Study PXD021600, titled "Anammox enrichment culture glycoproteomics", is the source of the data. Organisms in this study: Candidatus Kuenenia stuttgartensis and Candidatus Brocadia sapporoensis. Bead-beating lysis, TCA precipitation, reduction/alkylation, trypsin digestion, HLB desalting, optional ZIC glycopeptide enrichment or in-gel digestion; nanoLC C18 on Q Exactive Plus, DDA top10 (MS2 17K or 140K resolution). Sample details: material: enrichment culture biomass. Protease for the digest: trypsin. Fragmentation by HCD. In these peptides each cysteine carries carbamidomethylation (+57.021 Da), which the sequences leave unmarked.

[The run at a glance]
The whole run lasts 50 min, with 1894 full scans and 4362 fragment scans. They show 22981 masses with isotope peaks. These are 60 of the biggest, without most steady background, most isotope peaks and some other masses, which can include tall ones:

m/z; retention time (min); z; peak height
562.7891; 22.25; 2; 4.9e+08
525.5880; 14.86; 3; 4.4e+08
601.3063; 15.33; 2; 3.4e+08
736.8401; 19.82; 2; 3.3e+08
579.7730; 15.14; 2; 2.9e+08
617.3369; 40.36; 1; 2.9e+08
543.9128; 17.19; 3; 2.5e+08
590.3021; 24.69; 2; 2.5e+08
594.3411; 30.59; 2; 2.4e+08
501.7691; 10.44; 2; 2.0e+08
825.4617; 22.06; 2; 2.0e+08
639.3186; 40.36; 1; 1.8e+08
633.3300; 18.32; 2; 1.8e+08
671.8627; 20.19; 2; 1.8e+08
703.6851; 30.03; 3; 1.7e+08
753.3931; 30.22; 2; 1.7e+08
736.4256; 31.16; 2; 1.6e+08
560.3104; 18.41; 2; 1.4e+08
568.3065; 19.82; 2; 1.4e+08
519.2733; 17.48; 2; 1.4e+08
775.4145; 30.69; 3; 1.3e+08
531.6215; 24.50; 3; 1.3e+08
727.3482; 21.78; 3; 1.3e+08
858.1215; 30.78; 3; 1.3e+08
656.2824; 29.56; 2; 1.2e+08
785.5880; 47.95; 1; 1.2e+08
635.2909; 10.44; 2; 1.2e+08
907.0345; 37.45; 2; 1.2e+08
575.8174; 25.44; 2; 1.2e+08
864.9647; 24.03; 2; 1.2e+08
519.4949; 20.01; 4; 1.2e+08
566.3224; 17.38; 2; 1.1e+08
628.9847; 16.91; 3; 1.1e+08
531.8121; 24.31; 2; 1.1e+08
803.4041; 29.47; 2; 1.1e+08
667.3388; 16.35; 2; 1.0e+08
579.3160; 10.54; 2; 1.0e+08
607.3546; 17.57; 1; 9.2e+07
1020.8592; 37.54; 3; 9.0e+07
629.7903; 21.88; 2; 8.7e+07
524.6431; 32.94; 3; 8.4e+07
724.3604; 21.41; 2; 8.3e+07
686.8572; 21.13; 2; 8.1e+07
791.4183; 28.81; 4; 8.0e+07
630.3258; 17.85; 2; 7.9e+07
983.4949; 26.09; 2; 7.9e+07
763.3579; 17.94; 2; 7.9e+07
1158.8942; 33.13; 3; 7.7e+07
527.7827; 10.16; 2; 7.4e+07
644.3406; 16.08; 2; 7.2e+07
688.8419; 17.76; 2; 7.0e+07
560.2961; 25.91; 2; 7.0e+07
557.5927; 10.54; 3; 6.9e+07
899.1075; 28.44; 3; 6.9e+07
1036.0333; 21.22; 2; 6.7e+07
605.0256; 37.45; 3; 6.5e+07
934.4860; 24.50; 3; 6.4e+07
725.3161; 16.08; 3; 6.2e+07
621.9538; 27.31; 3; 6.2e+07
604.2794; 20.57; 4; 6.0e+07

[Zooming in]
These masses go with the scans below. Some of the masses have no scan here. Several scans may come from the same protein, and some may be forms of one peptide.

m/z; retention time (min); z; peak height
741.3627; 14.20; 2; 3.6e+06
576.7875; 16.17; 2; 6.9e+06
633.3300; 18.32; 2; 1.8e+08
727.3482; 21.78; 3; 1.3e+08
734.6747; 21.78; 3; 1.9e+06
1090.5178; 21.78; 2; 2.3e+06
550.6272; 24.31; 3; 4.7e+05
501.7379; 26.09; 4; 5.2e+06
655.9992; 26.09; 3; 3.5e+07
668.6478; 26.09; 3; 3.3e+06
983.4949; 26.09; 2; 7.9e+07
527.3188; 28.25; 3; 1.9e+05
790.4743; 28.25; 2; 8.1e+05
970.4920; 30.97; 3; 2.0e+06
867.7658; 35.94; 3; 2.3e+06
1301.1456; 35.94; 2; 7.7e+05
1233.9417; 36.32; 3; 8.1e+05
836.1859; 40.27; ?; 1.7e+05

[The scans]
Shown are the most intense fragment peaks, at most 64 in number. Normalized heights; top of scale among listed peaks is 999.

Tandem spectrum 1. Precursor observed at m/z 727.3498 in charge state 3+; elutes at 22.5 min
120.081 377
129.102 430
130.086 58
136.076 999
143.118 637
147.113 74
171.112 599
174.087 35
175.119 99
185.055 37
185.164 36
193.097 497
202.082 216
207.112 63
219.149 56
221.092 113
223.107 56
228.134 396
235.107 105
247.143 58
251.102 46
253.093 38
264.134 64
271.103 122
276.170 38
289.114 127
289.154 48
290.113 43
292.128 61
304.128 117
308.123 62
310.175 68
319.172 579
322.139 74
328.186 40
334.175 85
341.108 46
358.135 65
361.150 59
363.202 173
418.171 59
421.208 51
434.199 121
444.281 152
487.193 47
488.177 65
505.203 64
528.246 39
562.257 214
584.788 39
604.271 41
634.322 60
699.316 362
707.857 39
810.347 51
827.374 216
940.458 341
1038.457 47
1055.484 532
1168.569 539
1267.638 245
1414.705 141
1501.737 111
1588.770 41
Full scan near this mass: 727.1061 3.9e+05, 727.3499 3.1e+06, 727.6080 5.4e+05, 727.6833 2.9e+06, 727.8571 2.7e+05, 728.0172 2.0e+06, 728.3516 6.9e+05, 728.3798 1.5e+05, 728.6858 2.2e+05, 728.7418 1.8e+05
Rank 1: VAGYSNSSFVIDLQHQDGSR
Estimated probability: 0.99
Peak labels: {"Imm-F": 120.081, "Imm-Y": 136.076, "a2+": 143.118, "b2+": 171.112, "int(SN-CO)": 174.087, "y1+": 175.119, "int(GY-CO)": 193.097, "int(SN)": 202.082, "int(SF-CO)": 207.112, "int(FV-CO)": 219.149, "int(GY)": 221.092, "int(YS-CO)": 223.107, "b3+": 228.134, "int(SF)": 235.107, "int(FV)": 247.143, "int(YS)": 251.102, "int(SNS-H2O)": 271.103, "int(SNS)": 289.114, "int(GYS-H2O)": 290.113, "int(AGY)": 292.128, "int(SSF-H2O)": 304.128, "int(GYS)": 308.123, "y3+": 319.172, "int(SSF)": 322.139, "int(VID)": 328.186, "int(SFV)": 334.175, "int(SSFV)": 421.208, "y4+": 434.199, "y9++": 528.246, "y5+": 562.257, "y10++": 584.788, "y11++": 634.322, "y6+": 699.316, "y12++": 707.857, "y7-NH3+": 810.347, "y7+": 827.374, "y8+": 940.458, "y9-NH3+": 1038.457, "y9+": 1055.484, "y10+": 1168.569, "y11+": 1267.638, "y12+": 1414.705, "y13+": 1501.737, "y14+": 1588.770}

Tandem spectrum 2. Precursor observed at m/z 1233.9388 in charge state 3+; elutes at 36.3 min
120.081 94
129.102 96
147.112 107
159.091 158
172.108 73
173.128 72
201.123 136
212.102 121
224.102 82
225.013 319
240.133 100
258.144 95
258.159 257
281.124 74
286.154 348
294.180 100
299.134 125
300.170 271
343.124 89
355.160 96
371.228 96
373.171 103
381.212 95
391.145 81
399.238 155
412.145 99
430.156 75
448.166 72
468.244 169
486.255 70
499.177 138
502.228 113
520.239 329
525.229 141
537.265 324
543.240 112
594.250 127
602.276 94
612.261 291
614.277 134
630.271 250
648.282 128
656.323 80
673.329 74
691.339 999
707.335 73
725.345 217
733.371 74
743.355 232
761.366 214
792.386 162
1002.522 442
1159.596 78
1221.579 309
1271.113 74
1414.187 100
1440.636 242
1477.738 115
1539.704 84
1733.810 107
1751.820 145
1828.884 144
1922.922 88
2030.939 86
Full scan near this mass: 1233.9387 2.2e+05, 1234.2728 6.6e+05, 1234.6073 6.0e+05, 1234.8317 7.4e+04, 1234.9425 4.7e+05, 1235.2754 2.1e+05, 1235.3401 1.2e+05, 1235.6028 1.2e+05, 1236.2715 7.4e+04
Rank 1: ISSTDGSLIWVVPNSLSDSTYGFRDPLTPGS[Dehydrated]SSFK
Estimated probability: 0.35
Lower-ranked matches: none of these 0.65
Peak labels: {"Imm-F": 120.081, "y1-H2O+": 129.102, "y1+": 147.112, "Imm-W": 159.091, "a2+": 173.128, "b2+": 201.123, "int(PN)": 212.102, "int(PGS[Dehydrated])": 224.102, "int(GSL-H2O)": 240.133, "int(GSL)": 258.144, "int(WV-CO)": 258.159, "int(PNS-H2O)": 281.124, "int(WV)": 286.154, "y2+": 294.180, "int(PNS)": 299.134, "int(IW)": 300.170, "int(GSLI)": 371.228, "int(DGSL)": 373.171, "y3+": 381.212, "int(SSTD)": 391.145, "int(IWV)": 399.238, "y4+": 468.244, "y5-NH3+": 520.239, "y5+": 537.265, "b6-H2O+": 543.240, "int(PNSLSD)": 614.277, "b7-H2O+": 630.271, "b7+": 648.282, "y7-H2O+": 673.329, "y7+": 691.339, "a8+": 733.371, "b8-H2O+": 743.355, "b8+": 761.366, "y8+": 792.386, "y10+": 1002.522, "b11+": 1159.596, "y23++": 1221.579, "y24++": 1271.113, "y14+": 1477.738, "y17+": 1828.884, "y19+": 2030.939}

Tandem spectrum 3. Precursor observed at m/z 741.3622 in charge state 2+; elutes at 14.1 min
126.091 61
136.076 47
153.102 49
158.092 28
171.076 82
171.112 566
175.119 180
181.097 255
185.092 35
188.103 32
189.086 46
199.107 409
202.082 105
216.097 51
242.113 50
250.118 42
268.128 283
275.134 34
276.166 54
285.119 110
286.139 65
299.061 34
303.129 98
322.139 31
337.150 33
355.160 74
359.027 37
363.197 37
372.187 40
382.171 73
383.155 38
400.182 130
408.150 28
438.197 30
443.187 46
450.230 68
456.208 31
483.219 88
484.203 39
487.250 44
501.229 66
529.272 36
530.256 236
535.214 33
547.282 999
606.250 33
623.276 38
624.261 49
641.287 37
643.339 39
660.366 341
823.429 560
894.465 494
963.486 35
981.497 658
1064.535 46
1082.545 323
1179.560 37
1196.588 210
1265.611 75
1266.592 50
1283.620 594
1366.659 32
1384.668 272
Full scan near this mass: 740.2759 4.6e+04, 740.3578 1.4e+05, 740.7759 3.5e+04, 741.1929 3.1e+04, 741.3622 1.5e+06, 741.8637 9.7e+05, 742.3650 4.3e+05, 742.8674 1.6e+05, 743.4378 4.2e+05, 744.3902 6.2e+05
Rank 1: PTSNTSAYLPSSTR
Estimated probability: 0.99
Peak labels: {"Imm-Y": 136.076, "y1-NH3+": 158.092, "int(TS-H2O)": 171.076, "a2+": 171.112, "y1+": 175.119, "b2-H2O+": 181.097, "int(PS)": 185.092, "int(NT-CO)": 188.103, "int(TS)": 189.086, "b2+": 199.107, "int(SN)": 202.082, "int(NT)": 216.097, "b3-H2O+": 268.128, "y2+": 276.166, "int(TSN-H2O)": 285.119, "b3+": 286.139, "int(TSN)": 303.129, "int(SAY)": 322.139, "y3+": 363.197, "a4+": 372.187, "b4-H2O+": 382.171, "b4-NH3+": 383.155, "b4+": 400.182, "y4+": 450.230, "b5-H2O+": 483.219, "b5-NH3+": 484.203, "b5+": 501.229, "y5-H2O+": 529.272, "y5-NH3+": 530.256, "y5+": 547.282, "b7-H2O+": 641.287, "y6-NH3+": 643.339, "y6+": 660.366, "y7+": 823.429, "y8+": 894.465, "y9-H2O+": 963.486, "y9+": 981.497, "y10-H2O+": 1064.535, "y10+": 1082.545, "y11-NH3+": 1179.560, "y11+": 1196.588, "y12-H2O+": 1265.611, "y12-NH3+": 1266.592, "y12+": 1283.620, "y13-H2O+": 1366.659, "y13+": 1384.668}

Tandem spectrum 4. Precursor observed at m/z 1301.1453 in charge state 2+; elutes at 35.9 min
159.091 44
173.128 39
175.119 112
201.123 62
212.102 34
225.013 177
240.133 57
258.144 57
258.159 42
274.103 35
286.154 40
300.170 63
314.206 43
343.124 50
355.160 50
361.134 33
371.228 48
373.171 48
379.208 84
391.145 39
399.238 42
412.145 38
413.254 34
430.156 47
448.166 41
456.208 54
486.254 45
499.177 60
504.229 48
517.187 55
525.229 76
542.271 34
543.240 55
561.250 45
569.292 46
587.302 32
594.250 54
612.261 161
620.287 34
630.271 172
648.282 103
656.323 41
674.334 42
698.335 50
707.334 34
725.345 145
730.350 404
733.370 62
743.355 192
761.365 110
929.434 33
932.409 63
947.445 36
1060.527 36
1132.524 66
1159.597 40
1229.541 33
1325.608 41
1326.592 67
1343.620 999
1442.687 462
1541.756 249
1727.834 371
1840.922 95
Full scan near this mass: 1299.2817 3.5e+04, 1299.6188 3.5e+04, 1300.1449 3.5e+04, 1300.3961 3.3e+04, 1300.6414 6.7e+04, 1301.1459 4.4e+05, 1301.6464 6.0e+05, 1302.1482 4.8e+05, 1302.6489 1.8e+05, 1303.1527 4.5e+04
Rank 1: ISSTDGSLIWVVPNSLSDSTYGFR
Estimated probability: 0.99
Peak labels: {"Imm-W": 159.091, "a2+": 173.128, "y1+": 175.119, "b2+": 201.123, "int(PN)": 212.102, "int(GSL-H2O)": 240.133, "int(GSL)": 258.144, "int(WV-CO)": 258.159, "int(TDG)": 274.103, "int(WV)": 286.154, "int(IW)": 300.170, "int(SLI)": 314.206, "int(STDG)": 361.134, "int(GSLI)": 371.228, "int(DGSL)": 373.171, "y3+": 379.208, "int(SSTD)": 391.145, "int(IWV)": 399.238, "int(LIW)": 413.254, "b5+": 504.229, "y4+": 542.271, "b6-H2O+": 543.240, "b6+": 561.250, "a7+": 620.287, "b7-H2O+": 630.271, "b7+": 648.282, "y6+": 730.350, "a8+": 733.370, "b8-H2O+": 743.355, "b8+": 761.365, "y8+": 932.409, "b10+": 1060.527, "y10+": 1132.524, "b11+": 1159.597, "y11-NH3+": 1229.541, "y12-H2O+": 1325.608, "y12-NH3+": 1326.592, "y12+": 1343.620, "y13+": 1442.687, "y14+": 1541.756, "y15+": 1727.834, "y16+": 1840.922}

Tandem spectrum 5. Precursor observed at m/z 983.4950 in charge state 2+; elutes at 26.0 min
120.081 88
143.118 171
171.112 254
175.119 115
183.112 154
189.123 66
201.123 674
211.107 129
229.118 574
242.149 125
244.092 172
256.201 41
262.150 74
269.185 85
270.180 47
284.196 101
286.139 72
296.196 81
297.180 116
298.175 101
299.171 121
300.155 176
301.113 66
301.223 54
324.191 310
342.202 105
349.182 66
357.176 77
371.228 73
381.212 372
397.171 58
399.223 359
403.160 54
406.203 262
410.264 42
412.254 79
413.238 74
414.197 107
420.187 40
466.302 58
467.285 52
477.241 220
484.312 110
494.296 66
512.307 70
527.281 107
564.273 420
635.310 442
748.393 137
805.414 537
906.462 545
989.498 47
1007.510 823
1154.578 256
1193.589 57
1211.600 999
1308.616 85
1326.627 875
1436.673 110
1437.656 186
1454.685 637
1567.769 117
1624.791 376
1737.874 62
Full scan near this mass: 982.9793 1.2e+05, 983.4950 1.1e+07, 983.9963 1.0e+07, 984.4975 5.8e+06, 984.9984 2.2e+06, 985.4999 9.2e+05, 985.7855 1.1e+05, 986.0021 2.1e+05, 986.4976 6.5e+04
Rank 1: EVIGLQDGFTTGLASAGSSR
Estimated probability: 0.99
Peak labels: {"Imm-F": 120.081, "int(IG-CO)": 143.118, "int(IG)": 171.112, "y1+": 175.119, "a2+": 201.123, "b2-H2O+": 211.107, "b2+": 229.118, "int(LQ)": 242.149, "int(QD)": 244.092, "y2+": 262.150, "int(VIG)": 270.180, "int(IGL)": 284.196, "int(GLQ)": 299.171, "int(QDG)": 301.113, "b3-H2O+": 324.191, "b3+": 342.202, "y3+": 349.182, "int(LQD)": 357.176, "a4+": 371.228, "b4-H2O+": 381.212, "b4+": 399.223, "y4+": 406.203, "int(IGLQ)": 412.254, "int(GLQD)": 414.197, "y5+": 477.241, "a5+": 484.312, "b5-H2O+": 494.296, "b5+": 512.307, "y6+": 564.273, "y7+": 635.310, "y8+": 748.393, "y9+": 805.414, "y10+": 906.462, "y11-H2O+": 989.498, "y11+": 1007.510, "y12+": 1154.578, "y13-H2O+": 1193.589, "y13+": 1211.600, "y14-H2O+": 1308.616, "y14+": 1326.627, "y15-H2O+": 1436.673, "y15-NH3+": 1437.656, "y15+": 1454.685, "y16+": 1567.769, "y17+": 1624.791, "y18+": 1737.874}

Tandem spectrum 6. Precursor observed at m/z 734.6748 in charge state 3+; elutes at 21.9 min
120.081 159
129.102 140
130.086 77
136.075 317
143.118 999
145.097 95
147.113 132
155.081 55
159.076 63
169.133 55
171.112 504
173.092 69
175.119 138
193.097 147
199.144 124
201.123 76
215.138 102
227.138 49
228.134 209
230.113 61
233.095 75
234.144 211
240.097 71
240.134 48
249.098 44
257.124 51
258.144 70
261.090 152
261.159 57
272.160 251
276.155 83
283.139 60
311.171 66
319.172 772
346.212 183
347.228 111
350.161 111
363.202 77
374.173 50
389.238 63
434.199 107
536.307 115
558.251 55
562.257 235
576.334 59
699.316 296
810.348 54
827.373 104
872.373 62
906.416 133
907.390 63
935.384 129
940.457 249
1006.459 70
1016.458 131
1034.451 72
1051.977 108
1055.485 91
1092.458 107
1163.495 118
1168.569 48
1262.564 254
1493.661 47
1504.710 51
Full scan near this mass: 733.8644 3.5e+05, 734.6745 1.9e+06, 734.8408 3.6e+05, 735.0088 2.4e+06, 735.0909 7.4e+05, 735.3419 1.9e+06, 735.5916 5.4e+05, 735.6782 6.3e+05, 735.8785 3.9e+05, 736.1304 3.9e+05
Rank 1: none found

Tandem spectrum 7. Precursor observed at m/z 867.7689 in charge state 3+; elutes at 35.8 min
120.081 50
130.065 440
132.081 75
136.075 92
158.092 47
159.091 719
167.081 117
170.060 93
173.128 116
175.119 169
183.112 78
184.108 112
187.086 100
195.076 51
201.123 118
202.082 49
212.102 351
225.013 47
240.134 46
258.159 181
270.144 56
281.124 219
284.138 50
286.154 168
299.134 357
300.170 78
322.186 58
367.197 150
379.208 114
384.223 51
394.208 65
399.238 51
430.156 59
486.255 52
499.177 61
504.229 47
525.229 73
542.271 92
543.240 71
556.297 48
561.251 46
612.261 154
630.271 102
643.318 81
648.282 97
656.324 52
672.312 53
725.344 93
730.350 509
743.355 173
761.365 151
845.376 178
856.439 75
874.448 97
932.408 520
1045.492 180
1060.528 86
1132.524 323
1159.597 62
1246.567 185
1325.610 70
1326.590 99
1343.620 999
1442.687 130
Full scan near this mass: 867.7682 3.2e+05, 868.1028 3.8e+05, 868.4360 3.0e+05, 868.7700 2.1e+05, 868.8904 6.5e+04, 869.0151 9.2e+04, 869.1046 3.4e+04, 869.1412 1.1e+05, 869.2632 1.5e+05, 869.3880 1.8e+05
The same neutral mass as scan 4, at another charge and at about the same time. Shared peaks include that scan's y1+, y3+, y4+, y6+, y8+, y10+, y12+ and y13+.
Rank 1: ISSTDGSLIWVVPNSLSDSTYGFR
Estimated probability: 0.90
Peak labels: {"Imm-F": 120.081, "Imm-Y": 136.075, "y1-NH3+": 158.092, "Imm-W": 159.091, "a2+": 173.128, "y1+": 175.119, "b2-H2O+": 183.112, "int(PN-CO)": 184.108, "b2+": 201.123, "int(NS)": 202.082, "int(PN)": 212.102, "int(WV-CO)": 258.159, "b3-H2O+": 270.144, "int(PNS-H2O)": 281.124, "int(WV)": 286.154, "int(PNS)": 299.134, "int(IW)": 300.170, "y2+": 322.186, "y3+": 379.208, "int(IWV)": 399.238, "b5+": 504.229, "y4+": 542.271, "b6-H2O+": 543.240, "b6+": 561.251, "b7-H2O+": 630.271, "y5+": 643.318, "b7+": 648.282, "y12++": 672.312, "y6+": 730.350, "b8-H2O+": 743.355, "b8+": 761.365, "y7+": 845.376, "b9-H2O+": 856.439, "b9+": 874.448, "y8+": 932.408, "y9+": 1045.492, "b10+": 1060.528, "y10+": 1132.524, "b11+": 1159.597, "y11+": 1246.567, "y12-H2O+": 1325.610, "y12-NH3+": 1326.590, "y12+": 1343.620, "y13+": 1442.687}

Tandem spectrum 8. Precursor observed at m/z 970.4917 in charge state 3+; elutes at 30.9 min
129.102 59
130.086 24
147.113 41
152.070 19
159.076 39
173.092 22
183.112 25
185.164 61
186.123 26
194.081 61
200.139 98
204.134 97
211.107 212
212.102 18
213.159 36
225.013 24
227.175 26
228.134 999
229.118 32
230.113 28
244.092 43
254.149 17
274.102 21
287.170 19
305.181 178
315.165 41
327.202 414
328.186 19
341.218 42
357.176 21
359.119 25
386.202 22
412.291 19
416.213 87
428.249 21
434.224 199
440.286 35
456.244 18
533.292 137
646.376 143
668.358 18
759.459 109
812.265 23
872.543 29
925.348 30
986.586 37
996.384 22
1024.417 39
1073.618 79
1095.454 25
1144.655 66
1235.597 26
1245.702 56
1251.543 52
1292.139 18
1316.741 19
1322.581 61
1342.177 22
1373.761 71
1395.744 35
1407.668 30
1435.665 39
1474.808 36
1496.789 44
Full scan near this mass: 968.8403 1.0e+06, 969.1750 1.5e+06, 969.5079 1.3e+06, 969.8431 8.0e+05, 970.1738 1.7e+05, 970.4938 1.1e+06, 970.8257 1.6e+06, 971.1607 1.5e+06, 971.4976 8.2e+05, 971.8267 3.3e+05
Rank 1: VQVIDQDSATGDALTGATASNIILVETGK with a sodium ion in place of a proton (+21.982 Da) (unlocalised)
Estimated probability: 0.90
Peak labels: {"y1-H2O+": 129.102, "y1-NH3+": 130.086, "y1+": 147.113, "int(SA)": 159.076, "int(AT)": 173.092, "int(VI-CO)": 185.164, "y2-H2O+": 186.123, "a2+": 200.139, "y2+": 204.134, "b2-NH3+": 211.107, "int(ATG-H2O)": 212.102, "int(VI)": 213.159, "int(II)": 227.175, "b2+": 228.134, "int(ID)": 229.118, "int(ATG)": 230.113, "int(DQ)": 244.092, "int(DSA)": 274.102, "y3-H2O+": 287.170, "y3+": 305.181, "int(SNI)": 315.165, "b3+": 327.202, "int(VID)": 328.186, "int(QVI)": 341.218, "int(IDQ)": 357.176, "int(DQD)": 359.119, "int(ASNI)": 386.202, "a4+": 412.291, "y4-H2O+": 416.213, "int(SNII)": 428.249, "y4+": 434.224, "b4+": 440.286, "int(QVID)": 456.244, "y5+": 533.292, "y6+": 646.376, "y7+": 759.459, "y8+": 872.543, "y9+": 986.586, "y10+": 1073.618, "y11+": 1144.655, "y25++": 1235.597, "y12+": 1245.702, "b12+": 1251.543, "y26++": 1292.139, "y13+": 1316.741, "b13+": 1322.581, "y14+": 1373.761, "a14+": 1407.668, "b14+": 1435.665, "y15+": 1474.808}

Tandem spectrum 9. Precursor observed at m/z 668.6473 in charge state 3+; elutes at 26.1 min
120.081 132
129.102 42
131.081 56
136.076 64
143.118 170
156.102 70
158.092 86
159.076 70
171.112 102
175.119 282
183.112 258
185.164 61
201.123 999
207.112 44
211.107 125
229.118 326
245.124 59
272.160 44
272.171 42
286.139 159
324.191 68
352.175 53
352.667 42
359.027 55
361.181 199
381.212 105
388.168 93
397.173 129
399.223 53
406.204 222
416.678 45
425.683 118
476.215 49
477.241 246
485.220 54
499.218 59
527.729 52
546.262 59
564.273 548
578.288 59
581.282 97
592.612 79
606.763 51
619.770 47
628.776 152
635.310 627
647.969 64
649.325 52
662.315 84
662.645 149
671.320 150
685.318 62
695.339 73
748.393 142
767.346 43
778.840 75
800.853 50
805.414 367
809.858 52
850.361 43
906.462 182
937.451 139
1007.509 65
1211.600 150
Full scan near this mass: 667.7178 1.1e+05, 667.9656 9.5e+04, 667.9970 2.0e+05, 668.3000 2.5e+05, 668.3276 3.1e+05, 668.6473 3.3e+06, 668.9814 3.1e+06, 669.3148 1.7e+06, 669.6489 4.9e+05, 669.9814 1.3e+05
Against scan 5, the neutral mass is about 37.94 Da heavier. The peaks in common include scan 5's y5+, y6+, y7+, y8+, y9+, y10+, y11+ and y13+.
Rank 1: EVIGLQDGFTTGLASAGSSR, carrying a calcium ion in place of two protons (+37.947 Da) at an undetermined site
Estimated probability: 0.90
Peak labels: {"Imm-F": 120.081, "int(TG-CO)": 131.081, "int(IG-CO)": 143.118, "y1-NH3+": 158.092, "int(TG)": 159.076, "int(IG)": 171.112, "y1+": 175.119, "a2+": 201.123, "b2-H2O+": 211.107, "b2+": 229.118, "y2-NH3+": 245.124, "int(TGL)": 272.160, "b3-H2O+": 324.191, "b4-H2O+": 381.212, "b4+": 399.223, "y4+": 406.204, "y5+": 477.241, "y6-H2O+": 546.262, "y6+": 564.273, "y18+++": 592.612, "y7+": 635.310, "precursor-H2O+++": 662.645, "y8+": 748.393, "y9+": 805.414, "b8+": 850.361, "y10+": 906.462, "y11+": 1007.509, "y13+": 1211.600}

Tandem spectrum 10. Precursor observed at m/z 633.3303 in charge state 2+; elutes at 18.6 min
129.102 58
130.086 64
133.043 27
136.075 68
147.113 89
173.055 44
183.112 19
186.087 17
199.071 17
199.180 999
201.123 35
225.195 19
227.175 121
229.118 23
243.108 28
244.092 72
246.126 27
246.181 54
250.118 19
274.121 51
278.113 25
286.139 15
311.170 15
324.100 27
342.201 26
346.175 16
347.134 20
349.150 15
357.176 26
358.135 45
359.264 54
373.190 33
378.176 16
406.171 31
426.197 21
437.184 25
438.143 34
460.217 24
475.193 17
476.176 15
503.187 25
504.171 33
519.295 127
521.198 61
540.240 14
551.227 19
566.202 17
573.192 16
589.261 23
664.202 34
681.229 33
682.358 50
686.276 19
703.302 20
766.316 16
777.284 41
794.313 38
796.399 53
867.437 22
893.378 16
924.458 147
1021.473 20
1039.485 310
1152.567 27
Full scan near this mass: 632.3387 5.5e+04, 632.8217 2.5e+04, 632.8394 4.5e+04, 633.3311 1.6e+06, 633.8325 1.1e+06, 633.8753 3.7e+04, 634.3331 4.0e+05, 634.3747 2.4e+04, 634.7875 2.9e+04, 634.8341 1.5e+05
Rank 1: LIDGANYCLVK
Estimated probability: 0.99
Peak labels: {"y1-H2O+": 129.102, "y1-NH3+": 130.086, "Imm-C(cam)": 133.043, "Imm-Y": 136.075, "y1+": 147.113, "int(DG)": 173.055, "int(AN)": 186.087, "a2+": 199.180, "int(ID-CO)": 201.123, "b2+": 227.175, "int(ID)": 229.118, "int(GAN)": 243.108, "int(DGA)": 244.092, "int(CL-CO)": 246.126, "y2+": 246.181, "int(NY-CO)": 250.118, "int(CL)": 274.121, "int(NY)": 278.113, "int(IDG)": 286.139, "int(YC)": 324.100, "b3+": 342.201, "int(ANY)": 349.150, "int(IDGA)": 357.176, "int(DGAN)": 358.135, "y3+": 359.264, "int(CLV)": 373.190, "int(GANY)": 406.171, "int(YCL)": 437.184, "int(NYC)": 438.143, "y4+": 519.295, "int(NYCL)": 551.227, "y5+": 682.358, "y6+": 796.399, "y7+": 867.437, "y8+": 924.458, "y9-H2O+": 1021.473, "y9+": 1039.485, "y10+": 1152.567}

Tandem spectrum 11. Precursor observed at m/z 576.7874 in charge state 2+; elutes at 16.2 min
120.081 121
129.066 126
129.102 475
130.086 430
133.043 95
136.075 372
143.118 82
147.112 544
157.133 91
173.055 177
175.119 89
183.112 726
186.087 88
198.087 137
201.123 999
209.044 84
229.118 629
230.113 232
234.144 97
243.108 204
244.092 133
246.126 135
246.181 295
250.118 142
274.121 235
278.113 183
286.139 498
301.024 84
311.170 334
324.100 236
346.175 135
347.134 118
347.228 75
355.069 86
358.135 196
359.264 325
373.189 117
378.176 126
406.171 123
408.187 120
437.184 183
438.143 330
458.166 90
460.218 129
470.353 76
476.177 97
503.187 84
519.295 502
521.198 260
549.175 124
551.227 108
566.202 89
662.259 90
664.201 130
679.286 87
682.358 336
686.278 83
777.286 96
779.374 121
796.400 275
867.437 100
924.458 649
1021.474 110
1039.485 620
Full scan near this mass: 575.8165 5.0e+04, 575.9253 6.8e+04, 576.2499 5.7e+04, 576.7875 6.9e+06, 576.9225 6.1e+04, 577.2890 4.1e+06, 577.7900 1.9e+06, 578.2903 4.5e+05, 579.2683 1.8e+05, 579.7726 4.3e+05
Compared with scan 10, this peptide measures about 113.09 Da lighter. Shared peaks include that scan's y2+, y3+, y4+, y5+, y6+, y7+, y8+ and y9+. Moved by the same mass: that scan's b3+ to 229.118 (b2+ here).
Rank 1: IDGANYCLVK
Estimated probability: 0.99
Peak labels: {"int(GA)": 129.066, "y1-H2O+": 129.102, "y1-NH3+": 130.086, "Imm-C(cam)": 133.043, "Imm-Y": 136.075, "y1+": 147.112, "int(DG)": 173.055, "int(AN)": 186.087, "a2+": 201.123, "b2+": 229.118, "int(GAN)": 243.108, "int(DGA)": 244.092, "int(CL-CO)": 246.126, "y2+": 246.181, "int(NY-CO)": 250.118, "int(CL)": 274.121, "int(NY)": 278.113, "b3+": 286.139, "int(YC)": 324.100, "int(DGAN)": 358.135, "y3+": 359.264, "int(CLV)": 373.189, "int(GANY)": 406.171, "int(YCL)": 437.184, "int(NYC)": 438.143, "y4+": 519.295, "int(NYCL)": 551.227, "y5+": 682.358, "b7-NH3+": 777.286, "y6-NH3+": 779.374, "y6+": 796.400, "y7+": 867.437, "y8+": 924.458, "y9-H2O+": 1021.474, "y9+": 1039.485}

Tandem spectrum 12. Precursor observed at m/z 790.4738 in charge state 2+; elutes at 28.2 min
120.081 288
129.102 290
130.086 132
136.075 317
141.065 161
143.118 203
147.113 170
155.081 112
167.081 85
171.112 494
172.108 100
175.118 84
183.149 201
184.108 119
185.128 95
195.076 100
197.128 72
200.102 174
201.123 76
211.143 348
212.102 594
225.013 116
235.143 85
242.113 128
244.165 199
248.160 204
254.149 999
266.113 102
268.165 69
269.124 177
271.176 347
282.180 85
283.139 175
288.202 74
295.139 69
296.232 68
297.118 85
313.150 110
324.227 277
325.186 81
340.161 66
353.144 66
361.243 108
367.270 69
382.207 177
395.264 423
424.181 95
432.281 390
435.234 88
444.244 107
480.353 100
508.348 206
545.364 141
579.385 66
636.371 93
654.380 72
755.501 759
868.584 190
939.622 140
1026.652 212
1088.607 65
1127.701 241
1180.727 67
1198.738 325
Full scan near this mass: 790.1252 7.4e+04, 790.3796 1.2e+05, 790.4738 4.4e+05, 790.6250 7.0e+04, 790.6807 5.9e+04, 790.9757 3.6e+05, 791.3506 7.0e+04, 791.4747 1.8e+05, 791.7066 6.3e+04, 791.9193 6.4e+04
Rank 1: LGT[Dehydrated]QATSALPLIALTK
Estimated probability: 0.85
Lower-ranked matches: none of these 0.15
Peak labels: {"y1-H2O+": 129.102, "y1-NH3+": 130.086, "int(GT[Dehydrated])": 141.065, "a2+": 143.118, "y1+": 147.113, "b2+": 171.112, "int(QA-CO)": 172.108, "int(LP-CO)": 183.149, "int(T[Dehydrated]Q-CO)": 184.108, "int(AL)": 185.128, "int(QA)": 200.102, "int(LP)": 211.143, "int(T[Dehydrated]Q)": 212.102, "y2+": 248.160, "b3+": 254.149, "int(GT[Dehydrated]Q)": 269.124, "int(ALP)": 282.180, "int(T[Dehydrated]QA)": 283.139, "int(LPL)": 324.227, "int(GT[Dehydrated]QA)": 340.161, "y3+": 361.243, "b4+": 382.207, "int(ALPL)": 395.264, "y4+": 432.281, "b5-H2O+": 435.234, "int(PLIAL)": 508.348, "y5+": 545.364, "y7+": 755.501, "y8+": 868.584, "y9+": 939.622, "y10+": 1026.652, "y11+": 1127.701, "y12-H2O+": 1180.727, "y12+": 1198.738}

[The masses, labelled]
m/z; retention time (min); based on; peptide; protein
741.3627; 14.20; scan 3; PTSNTSAYLPSSTR; S-layer protein (A0A6G7GLF5)
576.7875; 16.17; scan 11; IDGANYCLVK; S-layer protein (A0A6G7GLF5)
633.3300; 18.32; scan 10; LIDGANYCLVK; S-layer protein (A0A6G7GLF5)
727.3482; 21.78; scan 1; VAGYSNSSFVIDLQHQDGSR; S-layer protein (A0A6G7GLF5)
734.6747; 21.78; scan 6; no label; -
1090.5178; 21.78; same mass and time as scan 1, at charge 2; VAGYSNSSFVIDLQHQDGSR; S-layer protein (A0A6G7GLF5)
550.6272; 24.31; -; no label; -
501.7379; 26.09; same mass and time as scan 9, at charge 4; EVIGLQDGFTTGLASAGSSR plus a calcium ion in place of two protons (+37.947 Da), site not determined; S-layer protein (A0A6G7GLF5)
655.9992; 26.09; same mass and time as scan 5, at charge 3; EVIGLQDGFTTGLASAGSSR; S-layer protein (A0A6G7GLF5)
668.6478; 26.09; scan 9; EVIGLQDGFTTGLASAGSSR plus a calcium ion in place of two protons (+37.947 Da), site not determined; S-layer protein (A0A6G7GLF5)
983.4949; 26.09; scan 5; EVIGLQDGFTTGLASAGSSR; S-layer protein (A0A6G7GLF5)
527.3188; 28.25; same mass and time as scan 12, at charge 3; LGT[Dehydrated]QATSALPLIALTK; S-layer protein (A0A6G7GLF5)
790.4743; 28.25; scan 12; LGT[Dehydrated]QATSALPLIALTK; S-layer protein (A0A6G7GLF5)
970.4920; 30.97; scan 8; VQVIDQDSATGDALTGATASNIILVETGK and a sodium ion in place of a proton (+21.982 Da), position not fixed by the fragments; S-layer protein (A0A6G7GLF5)
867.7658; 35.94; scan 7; ISSTDGSLIWVVPNSLSDSTYGFR; S-layer protein (A0A6G7GLF5)
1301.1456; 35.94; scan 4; ISSTDGSLIWVVPNSLSDSTYGFR; S-layer protein (A0A6G7GLF5)
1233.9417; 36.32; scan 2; ISSTDGSLIWVVPNSLSDSTYGFRDPLTPGS[Dehydrated]SSFK (only a guess); S-layer protein (A0A6G7GLF5), if the peptide is right
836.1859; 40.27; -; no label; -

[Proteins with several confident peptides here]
- Scans 1, 3, 4, 5, 7, 8, 9, 10, 11 and 12: 8 peptides of S-layer protein (KsCSTR_09970, A0A6G7GLF5, Kuenenia stuttgartiensis). These scans cover residues 234-253, 256-284, 405-418, 422-432, 563-582, 590-613 and 625-640 of its 1563 residues. Scan 2 may belong here too.